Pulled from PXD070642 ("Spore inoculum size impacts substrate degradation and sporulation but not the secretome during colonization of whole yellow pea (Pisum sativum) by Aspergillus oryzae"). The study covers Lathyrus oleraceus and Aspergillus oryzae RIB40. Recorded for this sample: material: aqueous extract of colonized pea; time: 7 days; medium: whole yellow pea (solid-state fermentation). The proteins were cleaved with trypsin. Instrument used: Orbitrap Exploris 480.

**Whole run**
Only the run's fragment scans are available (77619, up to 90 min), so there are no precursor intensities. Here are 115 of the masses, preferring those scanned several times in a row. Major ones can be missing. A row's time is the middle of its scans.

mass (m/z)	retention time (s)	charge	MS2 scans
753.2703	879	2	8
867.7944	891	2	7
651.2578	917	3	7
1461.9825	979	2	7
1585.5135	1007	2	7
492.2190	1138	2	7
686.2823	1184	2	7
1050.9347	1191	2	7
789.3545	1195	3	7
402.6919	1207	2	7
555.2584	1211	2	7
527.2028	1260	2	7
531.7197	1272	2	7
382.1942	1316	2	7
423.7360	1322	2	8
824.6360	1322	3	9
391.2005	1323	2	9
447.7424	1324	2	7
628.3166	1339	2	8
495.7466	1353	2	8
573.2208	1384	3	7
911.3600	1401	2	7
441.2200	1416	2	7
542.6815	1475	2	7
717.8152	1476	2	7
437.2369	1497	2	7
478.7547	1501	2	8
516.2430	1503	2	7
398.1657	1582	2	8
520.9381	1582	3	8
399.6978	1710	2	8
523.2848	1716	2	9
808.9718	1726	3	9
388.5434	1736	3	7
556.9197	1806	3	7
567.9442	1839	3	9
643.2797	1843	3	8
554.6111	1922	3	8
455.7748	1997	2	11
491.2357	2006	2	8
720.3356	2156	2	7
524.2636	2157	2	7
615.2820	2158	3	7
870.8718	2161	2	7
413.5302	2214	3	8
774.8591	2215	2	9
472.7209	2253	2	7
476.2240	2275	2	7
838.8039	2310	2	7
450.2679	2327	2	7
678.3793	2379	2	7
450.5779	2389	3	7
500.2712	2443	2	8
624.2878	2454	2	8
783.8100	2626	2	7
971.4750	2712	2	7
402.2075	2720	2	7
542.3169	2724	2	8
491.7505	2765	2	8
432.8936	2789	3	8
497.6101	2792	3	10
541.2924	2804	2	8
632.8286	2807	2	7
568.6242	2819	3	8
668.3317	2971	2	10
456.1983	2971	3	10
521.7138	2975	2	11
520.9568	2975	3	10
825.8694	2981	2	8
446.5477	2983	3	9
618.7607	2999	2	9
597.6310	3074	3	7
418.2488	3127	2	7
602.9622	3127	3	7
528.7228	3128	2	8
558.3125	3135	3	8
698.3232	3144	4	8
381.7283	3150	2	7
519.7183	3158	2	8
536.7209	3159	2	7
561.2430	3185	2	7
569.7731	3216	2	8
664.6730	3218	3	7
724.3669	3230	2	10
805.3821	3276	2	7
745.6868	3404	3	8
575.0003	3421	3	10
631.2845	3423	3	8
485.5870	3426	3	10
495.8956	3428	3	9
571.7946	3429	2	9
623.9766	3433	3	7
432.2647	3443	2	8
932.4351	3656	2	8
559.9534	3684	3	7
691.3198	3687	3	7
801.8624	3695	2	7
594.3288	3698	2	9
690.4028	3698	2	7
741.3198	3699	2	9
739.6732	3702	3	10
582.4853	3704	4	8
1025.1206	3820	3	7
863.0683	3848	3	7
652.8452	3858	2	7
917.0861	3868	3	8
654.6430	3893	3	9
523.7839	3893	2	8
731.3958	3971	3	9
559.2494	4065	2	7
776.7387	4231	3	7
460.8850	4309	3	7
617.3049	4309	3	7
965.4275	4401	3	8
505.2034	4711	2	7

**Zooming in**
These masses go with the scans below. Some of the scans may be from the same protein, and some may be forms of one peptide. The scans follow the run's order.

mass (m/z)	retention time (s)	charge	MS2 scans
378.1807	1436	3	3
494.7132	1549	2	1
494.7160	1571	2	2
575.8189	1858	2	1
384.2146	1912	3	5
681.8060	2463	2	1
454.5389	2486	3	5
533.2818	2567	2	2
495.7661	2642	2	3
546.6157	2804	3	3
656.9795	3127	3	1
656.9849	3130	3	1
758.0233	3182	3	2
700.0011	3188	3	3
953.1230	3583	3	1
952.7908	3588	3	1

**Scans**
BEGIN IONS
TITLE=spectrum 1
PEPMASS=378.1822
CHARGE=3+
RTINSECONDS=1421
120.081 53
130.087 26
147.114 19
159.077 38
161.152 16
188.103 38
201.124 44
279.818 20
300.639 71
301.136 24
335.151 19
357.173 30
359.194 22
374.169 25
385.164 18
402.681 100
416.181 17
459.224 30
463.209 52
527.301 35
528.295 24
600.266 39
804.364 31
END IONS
Sequence: NTLGFHQC[Carbamidomethyl]R (prob. 0.99)
From: Alpha-glucosidase (agdA, Q12558)
What each peak is: y2 = 335.151; y3 = 463.209; y4 = 600.266; y4^2+ = 300.639; y5^2+ = 374.169; y6 = 804.364; y6^2+ = 402.681; y7^2+ = 459.224; a2 = 188.103; imm. F = 120.081

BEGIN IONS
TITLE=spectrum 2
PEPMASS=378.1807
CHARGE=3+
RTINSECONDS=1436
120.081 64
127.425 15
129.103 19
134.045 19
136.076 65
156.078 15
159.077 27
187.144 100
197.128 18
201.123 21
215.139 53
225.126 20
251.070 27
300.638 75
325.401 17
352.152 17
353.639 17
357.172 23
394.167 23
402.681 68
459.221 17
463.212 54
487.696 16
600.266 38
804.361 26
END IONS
The same precursor as scan 1 and at about the same time. Recurring here: that scan's y3, y4, y4^2+, y6, y6^2+ and y7^2+.
Sequence: NTLGFHQC[Carbamidomethyl]R (prob. 0.98)
From: Alpha-glucosidase (agdA, Q12558)
What each peak is: y3 = 463.212; y4 = 600.266; y4^2+ = 300.638; y6 = 804.361; y6^2+ = 402.681; y7^2+ = 459.221; y6-NH3^2+ = 394.167; int TL-CO = 187.144; int TL-H2O = 197.128; int TL = 215.139; imm. F = 120.081

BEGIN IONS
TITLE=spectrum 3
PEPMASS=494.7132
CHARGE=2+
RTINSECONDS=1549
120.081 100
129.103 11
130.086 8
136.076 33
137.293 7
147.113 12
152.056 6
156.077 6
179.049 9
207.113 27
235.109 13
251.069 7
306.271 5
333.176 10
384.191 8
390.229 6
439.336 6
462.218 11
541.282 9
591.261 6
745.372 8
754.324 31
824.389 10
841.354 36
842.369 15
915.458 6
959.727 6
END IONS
Sequence: FSYEEGEK (prob. 0.99)
From: Alpha-glucosidase (agdA, Q12558)
What each peak is: y1 = 147.113; y3 = 333.176; y4 = 462.218; y5 = 591.261; y6 = 754.324; y7 = 841.354; b2 = 235.109; y1-H2O = 129.103; y1-NH3 = 130.086; a2 = 207.113; imm. F = 120.081; imm. Y = 136.076

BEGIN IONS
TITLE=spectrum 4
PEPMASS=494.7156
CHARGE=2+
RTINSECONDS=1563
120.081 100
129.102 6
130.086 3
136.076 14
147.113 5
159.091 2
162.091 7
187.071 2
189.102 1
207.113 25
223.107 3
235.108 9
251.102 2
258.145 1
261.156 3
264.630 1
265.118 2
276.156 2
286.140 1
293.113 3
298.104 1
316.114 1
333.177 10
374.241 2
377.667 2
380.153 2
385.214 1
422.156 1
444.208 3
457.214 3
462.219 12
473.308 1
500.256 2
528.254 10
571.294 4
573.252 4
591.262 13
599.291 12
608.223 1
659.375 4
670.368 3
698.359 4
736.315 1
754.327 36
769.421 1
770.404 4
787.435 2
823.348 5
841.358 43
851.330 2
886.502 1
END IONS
The same precursor as scan 3 and at about the same time. Recurring here: scan 3's b2, y1, y3, y4, y5, y6 and y7.
Sequence: FSYEEGEK (prob. 0.99)
From: Alpha-glucosidase (agdA, Q12558)
What each peak is: y1 = 147.113; y2 = 276.156; y3 = 333.177; y4 = 462.219; y5 = 591.262; y6 = 754.327; y6^2+ = 377.667; y7 = 841.358; b2 = 235.108; y1-H2O = 129.102; y1-NH3 = 130.086; y2-H2O = 258.145; y4-H2O = 444.208; y5-H2O = 573.252; y6-H2O = 736.315; y7-H2O = 823.348; a2 = 207.113; int EG = 187.071; int SY-CO = 223.107; int SY = 251.102; int YE-CO = 265.118; int YE = 293.113; int EEG-H2O = 298.104; int EEG = 316.114; int YEE = 422.156; imm. F = 120.081; imm. Y = 136.076
Probably mixed in: RDANAAVQGEVLNK, 3+, precursor 495.60. Ions: y2 = 261.156; y3 = 374.241; b4 = 457.214; y4 = 473.308; b5 = 528.254; b6 = 599.291; y6 = 659.375; b7 = 698.359; y7 = 787.435; y8 = 886.502

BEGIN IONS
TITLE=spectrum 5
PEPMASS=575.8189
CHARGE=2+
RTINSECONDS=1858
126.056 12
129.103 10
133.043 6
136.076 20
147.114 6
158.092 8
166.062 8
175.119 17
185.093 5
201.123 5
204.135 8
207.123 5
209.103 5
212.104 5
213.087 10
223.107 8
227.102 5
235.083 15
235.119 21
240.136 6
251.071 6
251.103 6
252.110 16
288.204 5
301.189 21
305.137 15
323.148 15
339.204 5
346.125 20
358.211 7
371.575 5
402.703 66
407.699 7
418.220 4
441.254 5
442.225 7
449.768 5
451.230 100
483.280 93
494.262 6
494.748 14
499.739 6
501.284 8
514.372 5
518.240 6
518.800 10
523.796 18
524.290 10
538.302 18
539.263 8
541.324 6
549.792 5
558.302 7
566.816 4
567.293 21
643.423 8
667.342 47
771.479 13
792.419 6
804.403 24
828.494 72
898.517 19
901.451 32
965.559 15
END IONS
Sequence: NAHGQEILLR (prob. 0.99)
From: Alpha-glucosidase (agdA, Q12558)
What each peak is: y1 = 175.119; y2 = 288.204; y4 = 514.372; y5 = 643.423; y6 = 771.479; y7 = 828.494; y8 = 965.559; y8^2+ = 483.280; y9^2+ = 518.800; b3 = 323.148; b3-H2O = 305.137; a2 = 158.092; precursor-H2O^2+ = 566.816

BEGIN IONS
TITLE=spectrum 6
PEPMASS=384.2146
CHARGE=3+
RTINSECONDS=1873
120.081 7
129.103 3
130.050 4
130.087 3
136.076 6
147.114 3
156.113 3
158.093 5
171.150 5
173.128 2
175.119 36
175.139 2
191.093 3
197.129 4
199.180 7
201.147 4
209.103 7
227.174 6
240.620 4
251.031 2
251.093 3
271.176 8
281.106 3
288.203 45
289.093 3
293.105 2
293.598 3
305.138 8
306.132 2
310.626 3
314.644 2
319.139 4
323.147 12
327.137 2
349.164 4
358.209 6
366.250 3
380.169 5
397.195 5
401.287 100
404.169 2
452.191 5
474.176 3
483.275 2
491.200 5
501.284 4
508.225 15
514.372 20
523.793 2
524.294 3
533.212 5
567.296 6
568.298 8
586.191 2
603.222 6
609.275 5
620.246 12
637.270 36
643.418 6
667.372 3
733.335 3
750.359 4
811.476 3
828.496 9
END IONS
Same neutral mass as scan 5, in a different charge state and at about the same time. Shared peaks include that scan's b3, y1, y2, y4, y5, y7 and y8^2+.
Sequence: NAHGQEILLR (prob. 0.99)
From: Alpha-glucosidase (agdA, Q12558)
What each peak is: y1 = 175.119; y2 = 288.203; y3 = 401.287; y3^2+ = 201.147; y4 = 514.372; y5 = 643.418; y7 = 828.496; y8^2+ = 483.275; b3 = 323.147; b4 = 380.169; b5 = 508.225; b6 = 637.270; b6^2+ = 319.139; b7 = 750.359; y2-NH3 = 271.176; y7-NH3 = 811.476; b3-H2O = 305.138; b5-NH3 = 491.200; b6-NH3 = 620.246; b6-NH3^2+ = 310.626; b7-NH3 = 733.335; a2 = 158.093; a6 = 609.275; int IL-CO = 199.180; int AH = 209.103; int IL = 227.174; int HGQE = 452.191

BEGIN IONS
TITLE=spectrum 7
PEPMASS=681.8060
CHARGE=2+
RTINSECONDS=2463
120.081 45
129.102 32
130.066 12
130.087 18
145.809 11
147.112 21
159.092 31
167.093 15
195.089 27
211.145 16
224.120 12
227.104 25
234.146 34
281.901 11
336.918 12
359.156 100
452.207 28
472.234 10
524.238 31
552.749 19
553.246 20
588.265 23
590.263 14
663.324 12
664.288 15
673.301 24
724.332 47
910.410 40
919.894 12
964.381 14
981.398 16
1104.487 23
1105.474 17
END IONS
Sequence: WAGHWGGDNFSK selected as M+1 (prob. 0.99)
From: Alpha-glucosidase (agdA, Q12558)
What each peak is: y1 = 147.112; y2 = 234.146; y7 = 724.332; y8 = 910.410; y9^2+ = 524.238; y10 = 1104.487; y10^2+ = 552.749; y11^2+ = 588.265; b4 = 452.207; b9 = 981.398; y1-H2O = 129.102; y1-NH3 = 130.087; b9-NH3 = 964.381; int GH-CO = 167.093; int GH = 195.089; imm. F = 120.081; imm. W = 159.092; y10^2+ isotope = 553.246

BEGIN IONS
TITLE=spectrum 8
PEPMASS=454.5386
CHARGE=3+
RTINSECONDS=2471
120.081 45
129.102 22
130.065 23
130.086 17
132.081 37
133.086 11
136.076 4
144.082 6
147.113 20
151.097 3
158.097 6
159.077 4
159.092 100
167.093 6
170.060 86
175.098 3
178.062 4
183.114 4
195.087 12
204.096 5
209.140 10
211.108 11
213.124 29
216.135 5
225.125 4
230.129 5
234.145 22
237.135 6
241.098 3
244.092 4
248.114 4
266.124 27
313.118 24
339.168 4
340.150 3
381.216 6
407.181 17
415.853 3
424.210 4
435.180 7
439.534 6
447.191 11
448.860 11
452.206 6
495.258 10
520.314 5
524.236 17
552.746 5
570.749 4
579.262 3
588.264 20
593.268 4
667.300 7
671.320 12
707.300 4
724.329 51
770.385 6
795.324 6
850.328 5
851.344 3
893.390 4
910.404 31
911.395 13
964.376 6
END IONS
Sequence: WAGHWGGDNFSK (prob. 0.99)
From: Alpha-glucosidase (agdA, Q12558)
What each peak is: y1 = 147.113; y2 = 234.145; y3 = 381.216; y4 = 495.258; y6 = 667.300; y7 = 724.329; y8 = 910.404; y9^2+ = 524.236; y10^2+ = 552.746; y11^2+ = 588.264; b4 = 452.206; y1-H2O = 129.102; y1-NH3 = 130.086; y2-H2O = 216.135; y7-NH3 = 707.300; y8-NH3 = 893.390; y8-NH3^2+ = 447.191; y11-H2O^2+ = 579.262; b9-NH3 = 964.376; a2 = 230.129; a4 = 424.210; precursor-NH3^3+ = 448.860; int GH-CO = 167.093; int GH = 195.087; int AGH = 266.124; imm. F = 120.081; imm. W = 159.092

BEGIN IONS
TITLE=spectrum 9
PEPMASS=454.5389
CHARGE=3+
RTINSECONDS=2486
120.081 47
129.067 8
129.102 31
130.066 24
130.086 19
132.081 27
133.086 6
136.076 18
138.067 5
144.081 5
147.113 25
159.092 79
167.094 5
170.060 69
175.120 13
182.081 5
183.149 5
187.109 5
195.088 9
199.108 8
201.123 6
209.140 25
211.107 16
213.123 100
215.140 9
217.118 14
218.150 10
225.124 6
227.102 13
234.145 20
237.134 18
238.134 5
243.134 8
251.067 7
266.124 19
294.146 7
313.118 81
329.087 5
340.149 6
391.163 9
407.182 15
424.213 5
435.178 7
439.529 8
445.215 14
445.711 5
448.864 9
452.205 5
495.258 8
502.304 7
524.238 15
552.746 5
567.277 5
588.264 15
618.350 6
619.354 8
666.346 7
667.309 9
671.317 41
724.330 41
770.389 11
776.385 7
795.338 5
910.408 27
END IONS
Same precursor as scan 8 and at about the same time. The peaks in common include scan 8's y2, y4, y6, y7, y8, y9^2+, y10^2+ and y11^2+.
Sequence: WAGHWGGDNFSK (prob. 0.99)
From: Alpha-glucosidase (agdA, Q12558)
What each peak is: y1 = 147.113; y2 = 234.145; y4 = 495.258; y6 = 667.309; y7 = 724.330; y8 = 910.408; y9^2+ = 524.238; y10^2+ = 552.746; y11^2+ = 588.264; b4 = 452.205; y1-H2O = 129.102; y1-NH3 = 130.086; y2-NH3 = 217.118; a4 = 424.213; precursor-NH3^3+ = 448.864; int AGH = 266.124; imm. F = 120.081; imm. W = 159.092

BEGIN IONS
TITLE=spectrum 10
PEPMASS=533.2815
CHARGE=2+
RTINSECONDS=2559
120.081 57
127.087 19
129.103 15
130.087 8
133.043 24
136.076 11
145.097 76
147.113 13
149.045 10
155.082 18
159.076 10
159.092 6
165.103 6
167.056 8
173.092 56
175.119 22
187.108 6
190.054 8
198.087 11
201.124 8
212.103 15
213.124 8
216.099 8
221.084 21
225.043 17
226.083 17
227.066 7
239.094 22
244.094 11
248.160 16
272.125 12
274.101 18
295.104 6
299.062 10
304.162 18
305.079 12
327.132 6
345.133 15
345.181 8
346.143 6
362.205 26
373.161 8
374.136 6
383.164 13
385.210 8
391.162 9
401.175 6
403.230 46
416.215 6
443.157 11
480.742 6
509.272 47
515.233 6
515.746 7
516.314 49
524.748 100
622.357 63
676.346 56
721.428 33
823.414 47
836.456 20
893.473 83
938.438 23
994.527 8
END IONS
Sequence: ATGDVLFNTK (prob. 0.99)
From: Alpha-glucosidase (agdA, Q12558)
What each peak is: y1 = 147.113; y2 = 248.160; y3 = 362.205; y4 = 509.272; y5 = 622.357; y6 = 721.428; y7 = 836.456; y8 = 893.473; y9 = 994.527; b2 = 173.092; y1-H2O = 129.103; y1-NH3 = 130.087; y3-NH3 = 345.181; b2-H2O = 155.082; b3-H2O = 212.103; b4-H2O = 327.132; a2 = 145.097; int TG = 159.076; int NT-H2O = 198.087; int NT = 216.099; int GDV = 272.125; int GDVL = 385.210; imm. F = 120.081

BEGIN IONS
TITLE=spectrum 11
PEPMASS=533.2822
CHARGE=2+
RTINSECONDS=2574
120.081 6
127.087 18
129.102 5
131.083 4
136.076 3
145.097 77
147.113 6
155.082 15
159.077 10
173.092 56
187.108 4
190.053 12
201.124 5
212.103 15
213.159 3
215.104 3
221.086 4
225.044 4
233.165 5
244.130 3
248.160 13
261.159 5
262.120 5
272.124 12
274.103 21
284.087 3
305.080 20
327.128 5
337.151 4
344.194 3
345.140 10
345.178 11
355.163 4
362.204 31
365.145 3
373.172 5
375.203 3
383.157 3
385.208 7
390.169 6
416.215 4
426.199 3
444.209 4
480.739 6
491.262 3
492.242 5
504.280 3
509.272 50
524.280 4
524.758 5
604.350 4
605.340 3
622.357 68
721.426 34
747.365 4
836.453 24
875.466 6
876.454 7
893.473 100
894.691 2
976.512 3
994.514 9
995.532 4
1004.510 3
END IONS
The same precursor as scan 10 and at about the same time. Recurring here: scan 10's y2, y3, y4, y5, y6, y7, y8 and y9.
Sequence: ATGDVLFNTK (prob. 0.99)
From: Alpha-glucosidase (agdA, Q12558)
What each peak is: y1 = 147.113; y2 = 248.160; y3 = 362.204; y4 = 509.272; y5 = 622.357; y6 = 721.426; y7 = 836.453; y8 = 893.473; y9 = 994.514; b2 = 173.092; b4 = 345.140; b5 = 444.209; y1-H2O = 129.102; y3-H2O = 344.194; y3-NH3 = 345.178; y4-H2O = 491.262; y4-NH3 = 492.242; y5-H2O = 604.350; y8-H2O = 875.466; y8-NH3 = 876.454; y9-H2O = 976.512; b2-H2O = 155.082; b3-H2O = 212.103; b4-H2O = 327.128; b5-H2O = 426.199; a2 = 145.097; a5 = 416.215; precursor-H2O^2+ = 524.280; int TG-CO = 131.083; int TG = 159.077; int DV-CO = 187.108; int VL = 213.159; int DV = 215.104; int LF-CO = 233.165; int LF = 261.159; int FN = 262.120; int GDV = 272.124; int TGD = 274.103; int TGDV = 373.172; int LFN = 375.203; int GDVL = 385.208; imm. F = 120.081

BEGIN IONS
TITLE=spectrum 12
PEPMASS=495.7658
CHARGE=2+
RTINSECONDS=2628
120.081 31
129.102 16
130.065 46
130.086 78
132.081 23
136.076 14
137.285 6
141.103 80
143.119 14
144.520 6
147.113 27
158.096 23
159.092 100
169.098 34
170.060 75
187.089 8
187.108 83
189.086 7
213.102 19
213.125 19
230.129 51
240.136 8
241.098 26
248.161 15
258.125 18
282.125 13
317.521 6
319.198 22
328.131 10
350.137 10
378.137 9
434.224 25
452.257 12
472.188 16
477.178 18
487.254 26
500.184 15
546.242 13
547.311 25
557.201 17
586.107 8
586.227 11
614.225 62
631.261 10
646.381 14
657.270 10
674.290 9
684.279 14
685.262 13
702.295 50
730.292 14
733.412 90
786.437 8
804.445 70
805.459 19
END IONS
Sequence: WASVIDATK (prob. 0.99)
From: Alpha-glucosidase (agdA, Q12558)
What each peak is: y1 = 147.113; y2 = 248.161; y3 = 319.198; y4 = 434.224; y5 = 547.311; y6 = 646.381; y7 = 733.412; y8 = 804.445; b2 = 258.125; y1-H2O = 129.102; y1-NH3 = 130.086; y8-H2O = 786.437; a2 = 230.129; precursor-NH3^2+ = 487.254; imm. W = 159.092

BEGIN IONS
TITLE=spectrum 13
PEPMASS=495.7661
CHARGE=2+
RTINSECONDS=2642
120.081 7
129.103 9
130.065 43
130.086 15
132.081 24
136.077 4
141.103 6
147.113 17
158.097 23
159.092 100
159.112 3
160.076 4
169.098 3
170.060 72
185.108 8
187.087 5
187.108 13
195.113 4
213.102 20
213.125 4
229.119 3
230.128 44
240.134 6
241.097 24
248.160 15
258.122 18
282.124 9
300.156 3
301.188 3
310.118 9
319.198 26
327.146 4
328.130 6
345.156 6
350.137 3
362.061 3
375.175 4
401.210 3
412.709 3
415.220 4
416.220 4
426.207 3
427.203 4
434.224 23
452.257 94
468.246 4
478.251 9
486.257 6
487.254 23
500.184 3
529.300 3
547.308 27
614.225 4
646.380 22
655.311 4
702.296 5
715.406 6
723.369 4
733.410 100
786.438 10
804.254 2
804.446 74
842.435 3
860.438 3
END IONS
Same precursor as scan 12 and at about the same time. Recurring here: scan 12's y1, y2, y3, y4, y5, y6, y7 and y8.
Sequence: WASVIDATK (prob. 0.99)
From: Alpha-glucosidase (agdA, Q12558)
What each peak is: y1 = 147.113; y2 = 248.160; y3 = 319.198; y4 = 434.224; y5 = 547.308; y6 = 646.380; y7 = 733.410; y8 = 804.446; b2 = 258.122; b3 = 345.156; y1-H2O = 129.103; y1-NH3 = 130.086; y3-H2O = 301.188; y5-H2O = 529.300; y8-H2O = 786.438; b3-H2O = 327.146; a2 = 230.128; precursor-NH3^2+ = 487.254; int SV-CO = 159.112; int SV-H2O = 169.098; int SV = 187.108; int ID = 229.119; int IDA = 300.156; int SVID = 415.220; imm. W = 159.092

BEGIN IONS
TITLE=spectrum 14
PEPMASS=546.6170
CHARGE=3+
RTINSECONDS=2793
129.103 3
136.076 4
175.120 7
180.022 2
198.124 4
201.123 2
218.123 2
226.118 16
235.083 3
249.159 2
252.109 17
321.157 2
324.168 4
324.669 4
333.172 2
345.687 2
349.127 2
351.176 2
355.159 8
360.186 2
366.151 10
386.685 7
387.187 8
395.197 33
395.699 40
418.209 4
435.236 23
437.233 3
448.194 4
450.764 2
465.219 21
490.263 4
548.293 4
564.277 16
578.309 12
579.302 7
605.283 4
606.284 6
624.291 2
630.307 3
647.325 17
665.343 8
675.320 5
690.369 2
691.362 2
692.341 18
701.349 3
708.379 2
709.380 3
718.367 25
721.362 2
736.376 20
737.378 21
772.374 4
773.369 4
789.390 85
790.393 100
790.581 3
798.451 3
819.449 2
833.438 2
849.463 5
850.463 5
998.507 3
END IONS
Sequence: NHNVLSAIPQEPYR (prob. 0.99)
From: Alpha-glucosidase (agdA, Q12558)
What each peak is: y1 = 175.120; y3 = 435.236; y3^2+ = 218.123; y4 = 564.277; y5 = 692.341; y6 = 789.390; y6^2+ = 395.197; b2 = 252.109; b3 = 366.151; b4 = 465.219; b5 = 578.309; b6 = 665.343; b6^2+ = 333.172; b7 = 736.376; b8 = 849.463; y2-NH3 = 321.157; y3-NH3 = 418.209; y5-NH3 = 675.320; y6-NH3 = 772.374; y6-NH3^2+ = 386.685; b2-NH3 = 235.083; b3-NH3 = 349.127; b4-NH3 = 448.194; b6-H2O = 647.325; b6-H2O^2+ = 324.168; b7-H2O = 718.367; a7 = 708.379; int PQ-CO = 198.124; int LS = 201.123; int PQ = 226.118; int HNV = 351.176; int PQE = 355.159; imm. Y = 136.076

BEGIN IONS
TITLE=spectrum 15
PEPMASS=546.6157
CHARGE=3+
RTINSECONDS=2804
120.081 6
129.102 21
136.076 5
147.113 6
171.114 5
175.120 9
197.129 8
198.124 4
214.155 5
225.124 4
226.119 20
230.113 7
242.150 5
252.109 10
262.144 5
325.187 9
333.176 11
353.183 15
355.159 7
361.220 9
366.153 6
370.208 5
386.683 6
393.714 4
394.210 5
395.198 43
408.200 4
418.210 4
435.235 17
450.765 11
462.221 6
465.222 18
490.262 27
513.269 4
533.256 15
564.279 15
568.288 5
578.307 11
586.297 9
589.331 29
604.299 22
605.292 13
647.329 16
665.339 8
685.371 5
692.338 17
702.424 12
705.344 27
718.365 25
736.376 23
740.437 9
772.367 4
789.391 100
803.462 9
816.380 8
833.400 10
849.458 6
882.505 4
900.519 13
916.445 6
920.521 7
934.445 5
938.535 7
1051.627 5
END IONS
Same precursor as scan 14 and at about the same time. Shared peaks include that scan's b7, b8, y1, y3, y4, y5, y6 and y6^2+.
Sequence: NHNVLSAIPQEPYR (prob. 0.99)
From: Alpha-glucosidase (agdA, Q12558)
What each peak is: y1 = 175.120; y3 = 435.235; y4 = 564.279; y5 = 692.338; y6 = 789.391; y6^2+ = 395.198; b2 = 252.109; b3 = 366.153; b4 = 465.222; b5 = 578.307; b6 = 665.339; b6^2+ = 333.176; b7 = 736.376; b8 = 849.458; y3-NH3 = 418.210; y6-NH3 = 772.367; y6-NH3^2+ = 386.683; b6-H2O = 647.329; b7-H2O = 718.365; int PQ-CO = 198.124; int PQ = 226.119; int PQE = 355.159; imm. Y = 136.076
Probably mixed in: KVPQVSTPTLVEVSR, 3+, precursor 547.31. Ions: y3 = 361.220; y4 = 490.262; y5 = 589.331; b7 = 740.437; y7 = 803.462; y8 = 900.519; b9 = 938.535

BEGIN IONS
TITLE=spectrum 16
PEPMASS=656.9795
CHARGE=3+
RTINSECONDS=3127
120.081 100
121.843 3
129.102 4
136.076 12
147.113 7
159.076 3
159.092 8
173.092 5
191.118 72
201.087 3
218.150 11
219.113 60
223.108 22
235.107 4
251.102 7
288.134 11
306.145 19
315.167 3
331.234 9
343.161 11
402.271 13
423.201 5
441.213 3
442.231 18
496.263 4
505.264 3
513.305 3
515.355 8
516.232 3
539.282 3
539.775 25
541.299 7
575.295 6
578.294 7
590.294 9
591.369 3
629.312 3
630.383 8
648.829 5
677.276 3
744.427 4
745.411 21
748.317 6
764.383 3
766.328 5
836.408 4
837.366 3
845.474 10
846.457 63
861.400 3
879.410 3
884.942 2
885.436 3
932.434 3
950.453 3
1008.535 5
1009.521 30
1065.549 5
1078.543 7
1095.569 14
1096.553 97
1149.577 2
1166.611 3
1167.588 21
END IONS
Sequence: no reliable match

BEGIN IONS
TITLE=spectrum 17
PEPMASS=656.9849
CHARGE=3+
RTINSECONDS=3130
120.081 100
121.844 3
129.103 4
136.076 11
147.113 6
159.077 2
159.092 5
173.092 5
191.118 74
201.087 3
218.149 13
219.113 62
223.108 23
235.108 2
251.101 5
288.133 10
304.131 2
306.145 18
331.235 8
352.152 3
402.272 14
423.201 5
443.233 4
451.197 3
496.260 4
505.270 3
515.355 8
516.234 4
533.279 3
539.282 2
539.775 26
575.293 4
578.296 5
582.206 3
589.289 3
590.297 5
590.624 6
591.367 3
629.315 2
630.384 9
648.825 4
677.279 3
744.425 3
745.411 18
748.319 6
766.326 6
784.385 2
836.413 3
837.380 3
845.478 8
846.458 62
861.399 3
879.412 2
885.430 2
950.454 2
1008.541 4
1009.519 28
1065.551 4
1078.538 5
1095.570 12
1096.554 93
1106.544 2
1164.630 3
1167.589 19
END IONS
Sequence: AEPSQEYVSYSHGVFLR (prob. 0.30)
From: Alpha-glucosidase (agdA, Q12558), if the peptide is right
What each peak is: y5 = 591.367; y9 = 1065.551; y9^2+ = 533.279; y10 = 1164.630; y14^2+ = 836.413; y15^3+ = 590.297; b2 = 201.087; y13-NH3^2+ = 784.385; a2 = 173.092; imm. F = 120.081; imm. Y = 136.076

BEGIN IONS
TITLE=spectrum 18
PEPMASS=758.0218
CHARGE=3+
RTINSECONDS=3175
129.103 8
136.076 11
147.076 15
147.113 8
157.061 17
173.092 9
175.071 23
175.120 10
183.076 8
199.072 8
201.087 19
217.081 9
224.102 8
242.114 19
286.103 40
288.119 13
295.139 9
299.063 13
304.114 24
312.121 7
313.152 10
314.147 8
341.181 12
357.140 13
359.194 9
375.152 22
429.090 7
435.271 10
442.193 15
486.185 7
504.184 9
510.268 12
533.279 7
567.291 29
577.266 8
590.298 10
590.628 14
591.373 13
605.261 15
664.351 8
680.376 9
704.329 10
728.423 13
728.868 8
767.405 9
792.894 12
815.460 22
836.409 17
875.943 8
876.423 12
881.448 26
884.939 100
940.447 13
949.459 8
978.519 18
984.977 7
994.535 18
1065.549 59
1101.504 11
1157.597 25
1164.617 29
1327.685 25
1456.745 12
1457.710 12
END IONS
Sequence: SSEAEPSQEYVSYSHGVFLR (prob. 0.99)
From: Alpha-glucosidase (agdA, Q12558)
What each peak is: y1 = 175.120; y3 = 435.271; y6 = 728.423; y7 = 815.460; y8 = 978.519; y9 = 1065.549; y9^2+ = 533.279; y10 = 1164.617; y11 = 1327.685; y11^2+ = 664.351; y12^2+ = 728.868; y13^2+ = 792.894; y14^2+ = 836.409; y15^2+ = 884.939; y16^2+ = 949.459; y17^2+ = 984.977; b2 = 175.071; b3 = 304.114; b4 = 375.152; y15-H2O^2+ = 875.943; y15-NH3^2+ = 876.423; y16-H2O^2+ = 940.447; b2-H2O = 157.061; b3-H2O = 286.103; b4-H2O = 357.140; b5-H2O = 486.185; a2 = 147.076; int EA-CO = 173.092; int EA-H2O = 183.076; int SE-H2O = 199.072; int EA = 201.087; int SE = 217.081; int SEA = 288.119; int PSQ-H2O = 295.139; int PSQ = 313.152; int EPSQ = 442.193; int PSQEY = 605.261; int PSQEYV = 704.329; imm. Y = 136.076

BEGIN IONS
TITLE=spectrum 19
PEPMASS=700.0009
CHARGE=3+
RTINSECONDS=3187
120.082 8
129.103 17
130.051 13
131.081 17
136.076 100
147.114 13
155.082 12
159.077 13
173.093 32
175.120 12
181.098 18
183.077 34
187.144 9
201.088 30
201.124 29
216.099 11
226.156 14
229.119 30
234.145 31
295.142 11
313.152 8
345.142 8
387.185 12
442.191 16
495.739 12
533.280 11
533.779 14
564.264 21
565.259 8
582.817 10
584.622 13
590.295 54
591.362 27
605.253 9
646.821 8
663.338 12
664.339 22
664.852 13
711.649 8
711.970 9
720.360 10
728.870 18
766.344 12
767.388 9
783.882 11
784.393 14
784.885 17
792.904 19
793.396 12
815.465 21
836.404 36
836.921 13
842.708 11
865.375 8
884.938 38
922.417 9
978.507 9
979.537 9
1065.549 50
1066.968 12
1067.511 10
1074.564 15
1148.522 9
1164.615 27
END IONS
Against scan 18, the neutral mass is about 174.06 Da lighter. The peaks in common include that scan's y9, y9^2+, y10, y11^2+, y12^2+, y13^2+, y14^2+ and y15^2+. Moved by the same mass: scan 18's b4 to 201.088 (b2 here).
Sequence: EAEPSQEYVSYSHGVFLR (prob. 0.99)
From: Alpha-glucosidase (agdA, Q12558)
What each peak is: y1 = 175.120; y5 = 591.362; y7 = 815.465; y8 = 978.507; y9 = 1065.549; y9^2+ = 533.280; y10 = 1164.615; y10^2+ = 582.817; y11^2+ = 664.339; y12^2+ = 728.870; y13^2+ = 792.904; y14^2+ = 836.404; y15^2+ = 884.938; y15^3+ = 590.295; b2 = 201.088; y12-NH3^2+ = 720.360; y13-H2O^2+ = 783.882; y13-NH3^2+ = 784.393; b2-H2O = 183.077; a2 = 173.093; int SQ = 216.099; int PSQ-H2O = 295.142; int PSQ = 313.152; int SQE = 345.142; imm. F = 120.082; imm. Y = 136.076; y9^2+ isotope = 533.779

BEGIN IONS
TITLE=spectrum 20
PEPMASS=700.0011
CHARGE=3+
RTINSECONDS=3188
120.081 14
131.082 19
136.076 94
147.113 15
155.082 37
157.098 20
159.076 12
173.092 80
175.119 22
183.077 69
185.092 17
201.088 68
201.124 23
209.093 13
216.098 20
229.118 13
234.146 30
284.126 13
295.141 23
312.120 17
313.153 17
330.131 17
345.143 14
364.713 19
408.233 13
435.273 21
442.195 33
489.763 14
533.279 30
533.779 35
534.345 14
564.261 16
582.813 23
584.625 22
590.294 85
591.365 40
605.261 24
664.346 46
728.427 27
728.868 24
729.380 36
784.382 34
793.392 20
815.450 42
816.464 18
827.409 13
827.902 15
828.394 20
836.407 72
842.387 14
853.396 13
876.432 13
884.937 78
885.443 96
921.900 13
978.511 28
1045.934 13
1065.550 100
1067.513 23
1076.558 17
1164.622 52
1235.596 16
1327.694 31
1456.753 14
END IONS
The same precursor as scan 19 and at about the same time. The peaks in common include scan 19's y9^2+, y10, y10^2+, y11^2+, y12^2+, y14^2+, y15^2+ and y15^3+.
Sequence: EAEPSQEYVSYSHGVFLR (prob. 0.99)
From: Alpha-glucosidase (agdA, Q12558)
What each peak is: y1 = 175.119; y3 = 435.273; y4 = 534.345; y5 = 591.365; y6 = 728.427; y6^2+ = 364.713; y7 = 815.450; y7^2+ = 408.233; y8 = 978.511; y8^2+ = 489.763; y9 = 1065.550; y9^2+ = 533.279; y10 = 1164.622; y10^2+ = 582.813; y11 = 1327.694; y11^2+ = 664.346; y12^2+ = 728.868; y14^2+ = 836.407; y15^2+ = 884.937; y15^3+ = 590.294; b2 = 201.088; b3 = 330.131; y13-NH3^2+ = 784.382; y14-H2O^2+ = 827.409; y14-NH3^2+ = 827.902; y15-NH3^2+ = 876.432; b2-H2O = 183.077; b3-H2O = 312.120; a2 = 173.092; int GV = 157.098; int PS = 185.092; int SQ = 216.098; int PSQ-H2O = 295.141; int PSQ = 313.153; int SQE = 345.143; int EPSQ = 442.195; int PSQEY = 605.261; imm. F = 120.081; imm. Y = 136.076; y9^2+ isotope = 533.779; y15^2+ isotope = 885.443

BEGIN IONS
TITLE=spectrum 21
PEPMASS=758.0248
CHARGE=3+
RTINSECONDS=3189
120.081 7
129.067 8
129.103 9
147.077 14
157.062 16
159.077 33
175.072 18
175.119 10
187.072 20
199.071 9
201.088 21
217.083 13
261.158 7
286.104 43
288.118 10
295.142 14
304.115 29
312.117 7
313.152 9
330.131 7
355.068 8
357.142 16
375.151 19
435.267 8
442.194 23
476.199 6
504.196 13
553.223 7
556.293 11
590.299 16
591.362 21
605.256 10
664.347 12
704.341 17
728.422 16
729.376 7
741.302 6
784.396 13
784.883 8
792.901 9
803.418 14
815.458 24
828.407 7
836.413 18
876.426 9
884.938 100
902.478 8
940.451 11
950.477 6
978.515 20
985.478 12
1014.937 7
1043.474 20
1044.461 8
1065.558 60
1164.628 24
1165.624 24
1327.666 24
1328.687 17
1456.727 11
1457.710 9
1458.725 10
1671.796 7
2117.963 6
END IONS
The same precursor as scan 18 and at about the same time. Recurring here: that scan's y8, y9, y10, y11, y11^2+, y13^2+, y14^2+ and y15^2+.
Sequence: SSEAEPSQEYVSYSHGVFLR (prob. 0.99)
From: Alpha-glucosidase (agdA, Q12558)
What each peak is: y1 = 175.119; y3 = 435.267; y5 = 591.362; y6 = 728.422; y7 = 815.458; y8 = 978.515; y9 = 1065.558; y10 = 1164.628; y11 = 1327.666; y11^2+ = 664.347; y12 = 1456.727; y13^2+ = 792.901; y14 = 1671.796; y14^2+ = 836.413; y15^2+ = 884.938; b2 = 175.072; b3 = 304.115; b4 = 375.151; b5 = 504.196; y13-NH3^2+ = 784.396; y15-NH3^2+ = 876.426; y16-H2O^2+ = 940.451; b2-H2O = 157.062; b3-H2O = 286.104; b4-H2O = 357.142; a2 = 147.077; a5 = 476.199; int SE-H2O = 199.071; int EA = 201.088; int SE = 217.083; int SEA = 288.118; int PSQ-H2O = 295.142; int EAE-H2O = 312.117; int PSQ = 313.152; int EAE = 330.131; int EPSQ = 442.194; int PSQEY = 605.256; imm. F = 120.081; y10 isotope = 1165.624

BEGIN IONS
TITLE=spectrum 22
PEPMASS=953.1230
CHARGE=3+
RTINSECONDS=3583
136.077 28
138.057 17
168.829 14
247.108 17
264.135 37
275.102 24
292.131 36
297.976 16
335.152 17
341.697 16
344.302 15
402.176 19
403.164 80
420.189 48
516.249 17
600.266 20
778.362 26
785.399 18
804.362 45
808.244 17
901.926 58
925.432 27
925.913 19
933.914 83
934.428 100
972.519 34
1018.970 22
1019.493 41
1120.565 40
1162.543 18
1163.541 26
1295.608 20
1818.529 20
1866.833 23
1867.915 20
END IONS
Sequence: QYQLSTVGLPAM[Oxidation]QQYNTLGFHQC[Carbamidomethyl]R selected as M+1 (prob. 0.90)
From: Alpha-glucosidase (agdA, Q12558)
What each peak is: y2 = 335.152; y4 = 600.266; y6 = 804.362; y10 = 1295.608; y15 = 1866.833; y15^2+ = 933.914; y17^2+ = 1018.970; y20^2+ = 1162.543; b2 = 292.131; b3 = 420.189; y15-CH4SO^2+ = 901.926; b2-NH3 = 275.102; b3-H2O = 402.176; b3-NH3 = 403.164; b4-NH3 = 516.249; b9-H2O = 972.519; a2 = 264.135; imm. Y = 136.077

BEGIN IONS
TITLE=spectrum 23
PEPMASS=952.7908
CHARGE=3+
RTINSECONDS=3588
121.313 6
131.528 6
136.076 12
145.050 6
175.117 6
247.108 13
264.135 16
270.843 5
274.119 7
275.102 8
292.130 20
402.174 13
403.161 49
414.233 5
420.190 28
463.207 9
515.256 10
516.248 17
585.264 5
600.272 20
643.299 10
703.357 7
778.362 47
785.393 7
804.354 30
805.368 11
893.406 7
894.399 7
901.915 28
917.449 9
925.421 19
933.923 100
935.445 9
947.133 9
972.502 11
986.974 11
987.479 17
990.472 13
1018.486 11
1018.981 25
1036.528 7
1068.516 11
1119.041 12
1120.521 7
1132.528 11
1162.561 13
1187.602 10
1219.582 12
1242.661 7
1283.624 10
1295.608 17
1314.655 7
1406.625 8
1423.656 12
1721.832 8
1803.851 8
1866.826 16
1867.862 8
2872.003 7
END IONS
Relative to scan 1, this peptide measures about 1723.83 Da heavier. Shared peaks include scan 1's y3, y4 and y6. Moved by the same mass, divided by the ion's charge: scan 1's y4^2+ to 1162.561 (y20^2+ here).
Sequence: QYQLSTVGLPAM[Oxidation]QQYNTLGFHQC[Carbamidomethyl]R (prob. 0.99)
From: Alpha-glucosidase (agdA, Q12558)
What each peak is: y1 = 175.117; y3 = 463.207; y4 = 600.272; y6 = 804.354; y7 = 917.449; y8 = 1018.486; y9 = 1132.528; y10 = 1295.608; y11 = 1423.656; y15 = 1866.826; y15^2+ = 933.923; y16^2+ = 990.472; y17^2+ = 1018.981; y18^2+ = 1068.516; y19^2+ = 1119.041; y20^2+ = 1162.561; b2 = 292.130; b3 = 420.190; y11-NH3 = 1406.625; y15-NH3^2+ = 925.421; y17-CH4SO^2+ = 986.974; b2-H2O = 274.119; b2-NH3 = 275.102; b3-H2O = 402.174; b3-NH3 = 403.161; b4-H2O = 515.256; b4-NH3 = 516.248; b9-H2O = 972.502; a2 = 264.135; imm. Y = 136.076; y17-CH4SO^2+ isotope = 987.479

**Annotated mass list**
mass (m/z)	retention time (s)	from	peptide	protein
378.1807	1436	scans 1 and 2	NTLGFHQC[Carbamidomethyl]R	agdA
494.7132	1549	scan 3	FSYEEGEK	agdA
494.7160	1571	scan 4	FSYEEGEK	agdA
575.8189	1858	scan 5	NAHGQEILLR	agdA
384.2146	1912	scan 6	NAHGQEILLR	agdA
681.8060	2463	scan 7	WAGHWGGDNFSK selected as M+1	agdA
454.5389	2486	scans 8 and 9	WAGHWGGDNFSK	agdA
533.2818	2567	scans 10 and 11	ATGDVLFNTK	agdA
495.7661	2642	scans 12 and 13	WASVIDATK	agdA
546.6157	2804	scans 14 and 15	NHNVLSAIPQEPYR	agdA
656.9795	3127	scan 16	not assigned	-
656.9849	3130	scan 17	AEPSQEYVSYSHGVFLR (only a guess)	agdA, if the peptide is right
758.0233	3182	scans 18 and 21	SSEAEPSQEYVSYSHGVFLR	agdA
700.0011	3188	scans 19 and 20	EAEPSQEYVSYSHGVFLR	agdA
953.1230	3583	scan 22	QYQLSTVGLPAM[Oxidation]QQYNTLGFHQC[Carbamidomethyl]R selected as M+1	agdA
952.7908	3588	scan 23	QYQLSTVGLPAM[Oxidation]QQYNTLGFHQC[Carbamidomethyl]R	agdA

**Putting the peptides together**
- Scans 1, 2, 3, 4, 5, 6, 7, 8, 9, 10, 11, 12, 13, 14, 15, 18, 19, 20, 21, 22 and 23: 10 peptides of Alpha-glucosidase (agdA, Q12558). These scans cover residues 171-180, 263-292, 321-344, 390-397, 653-664 and 717-739 of its 985 residues. Scan 17 may belong here too.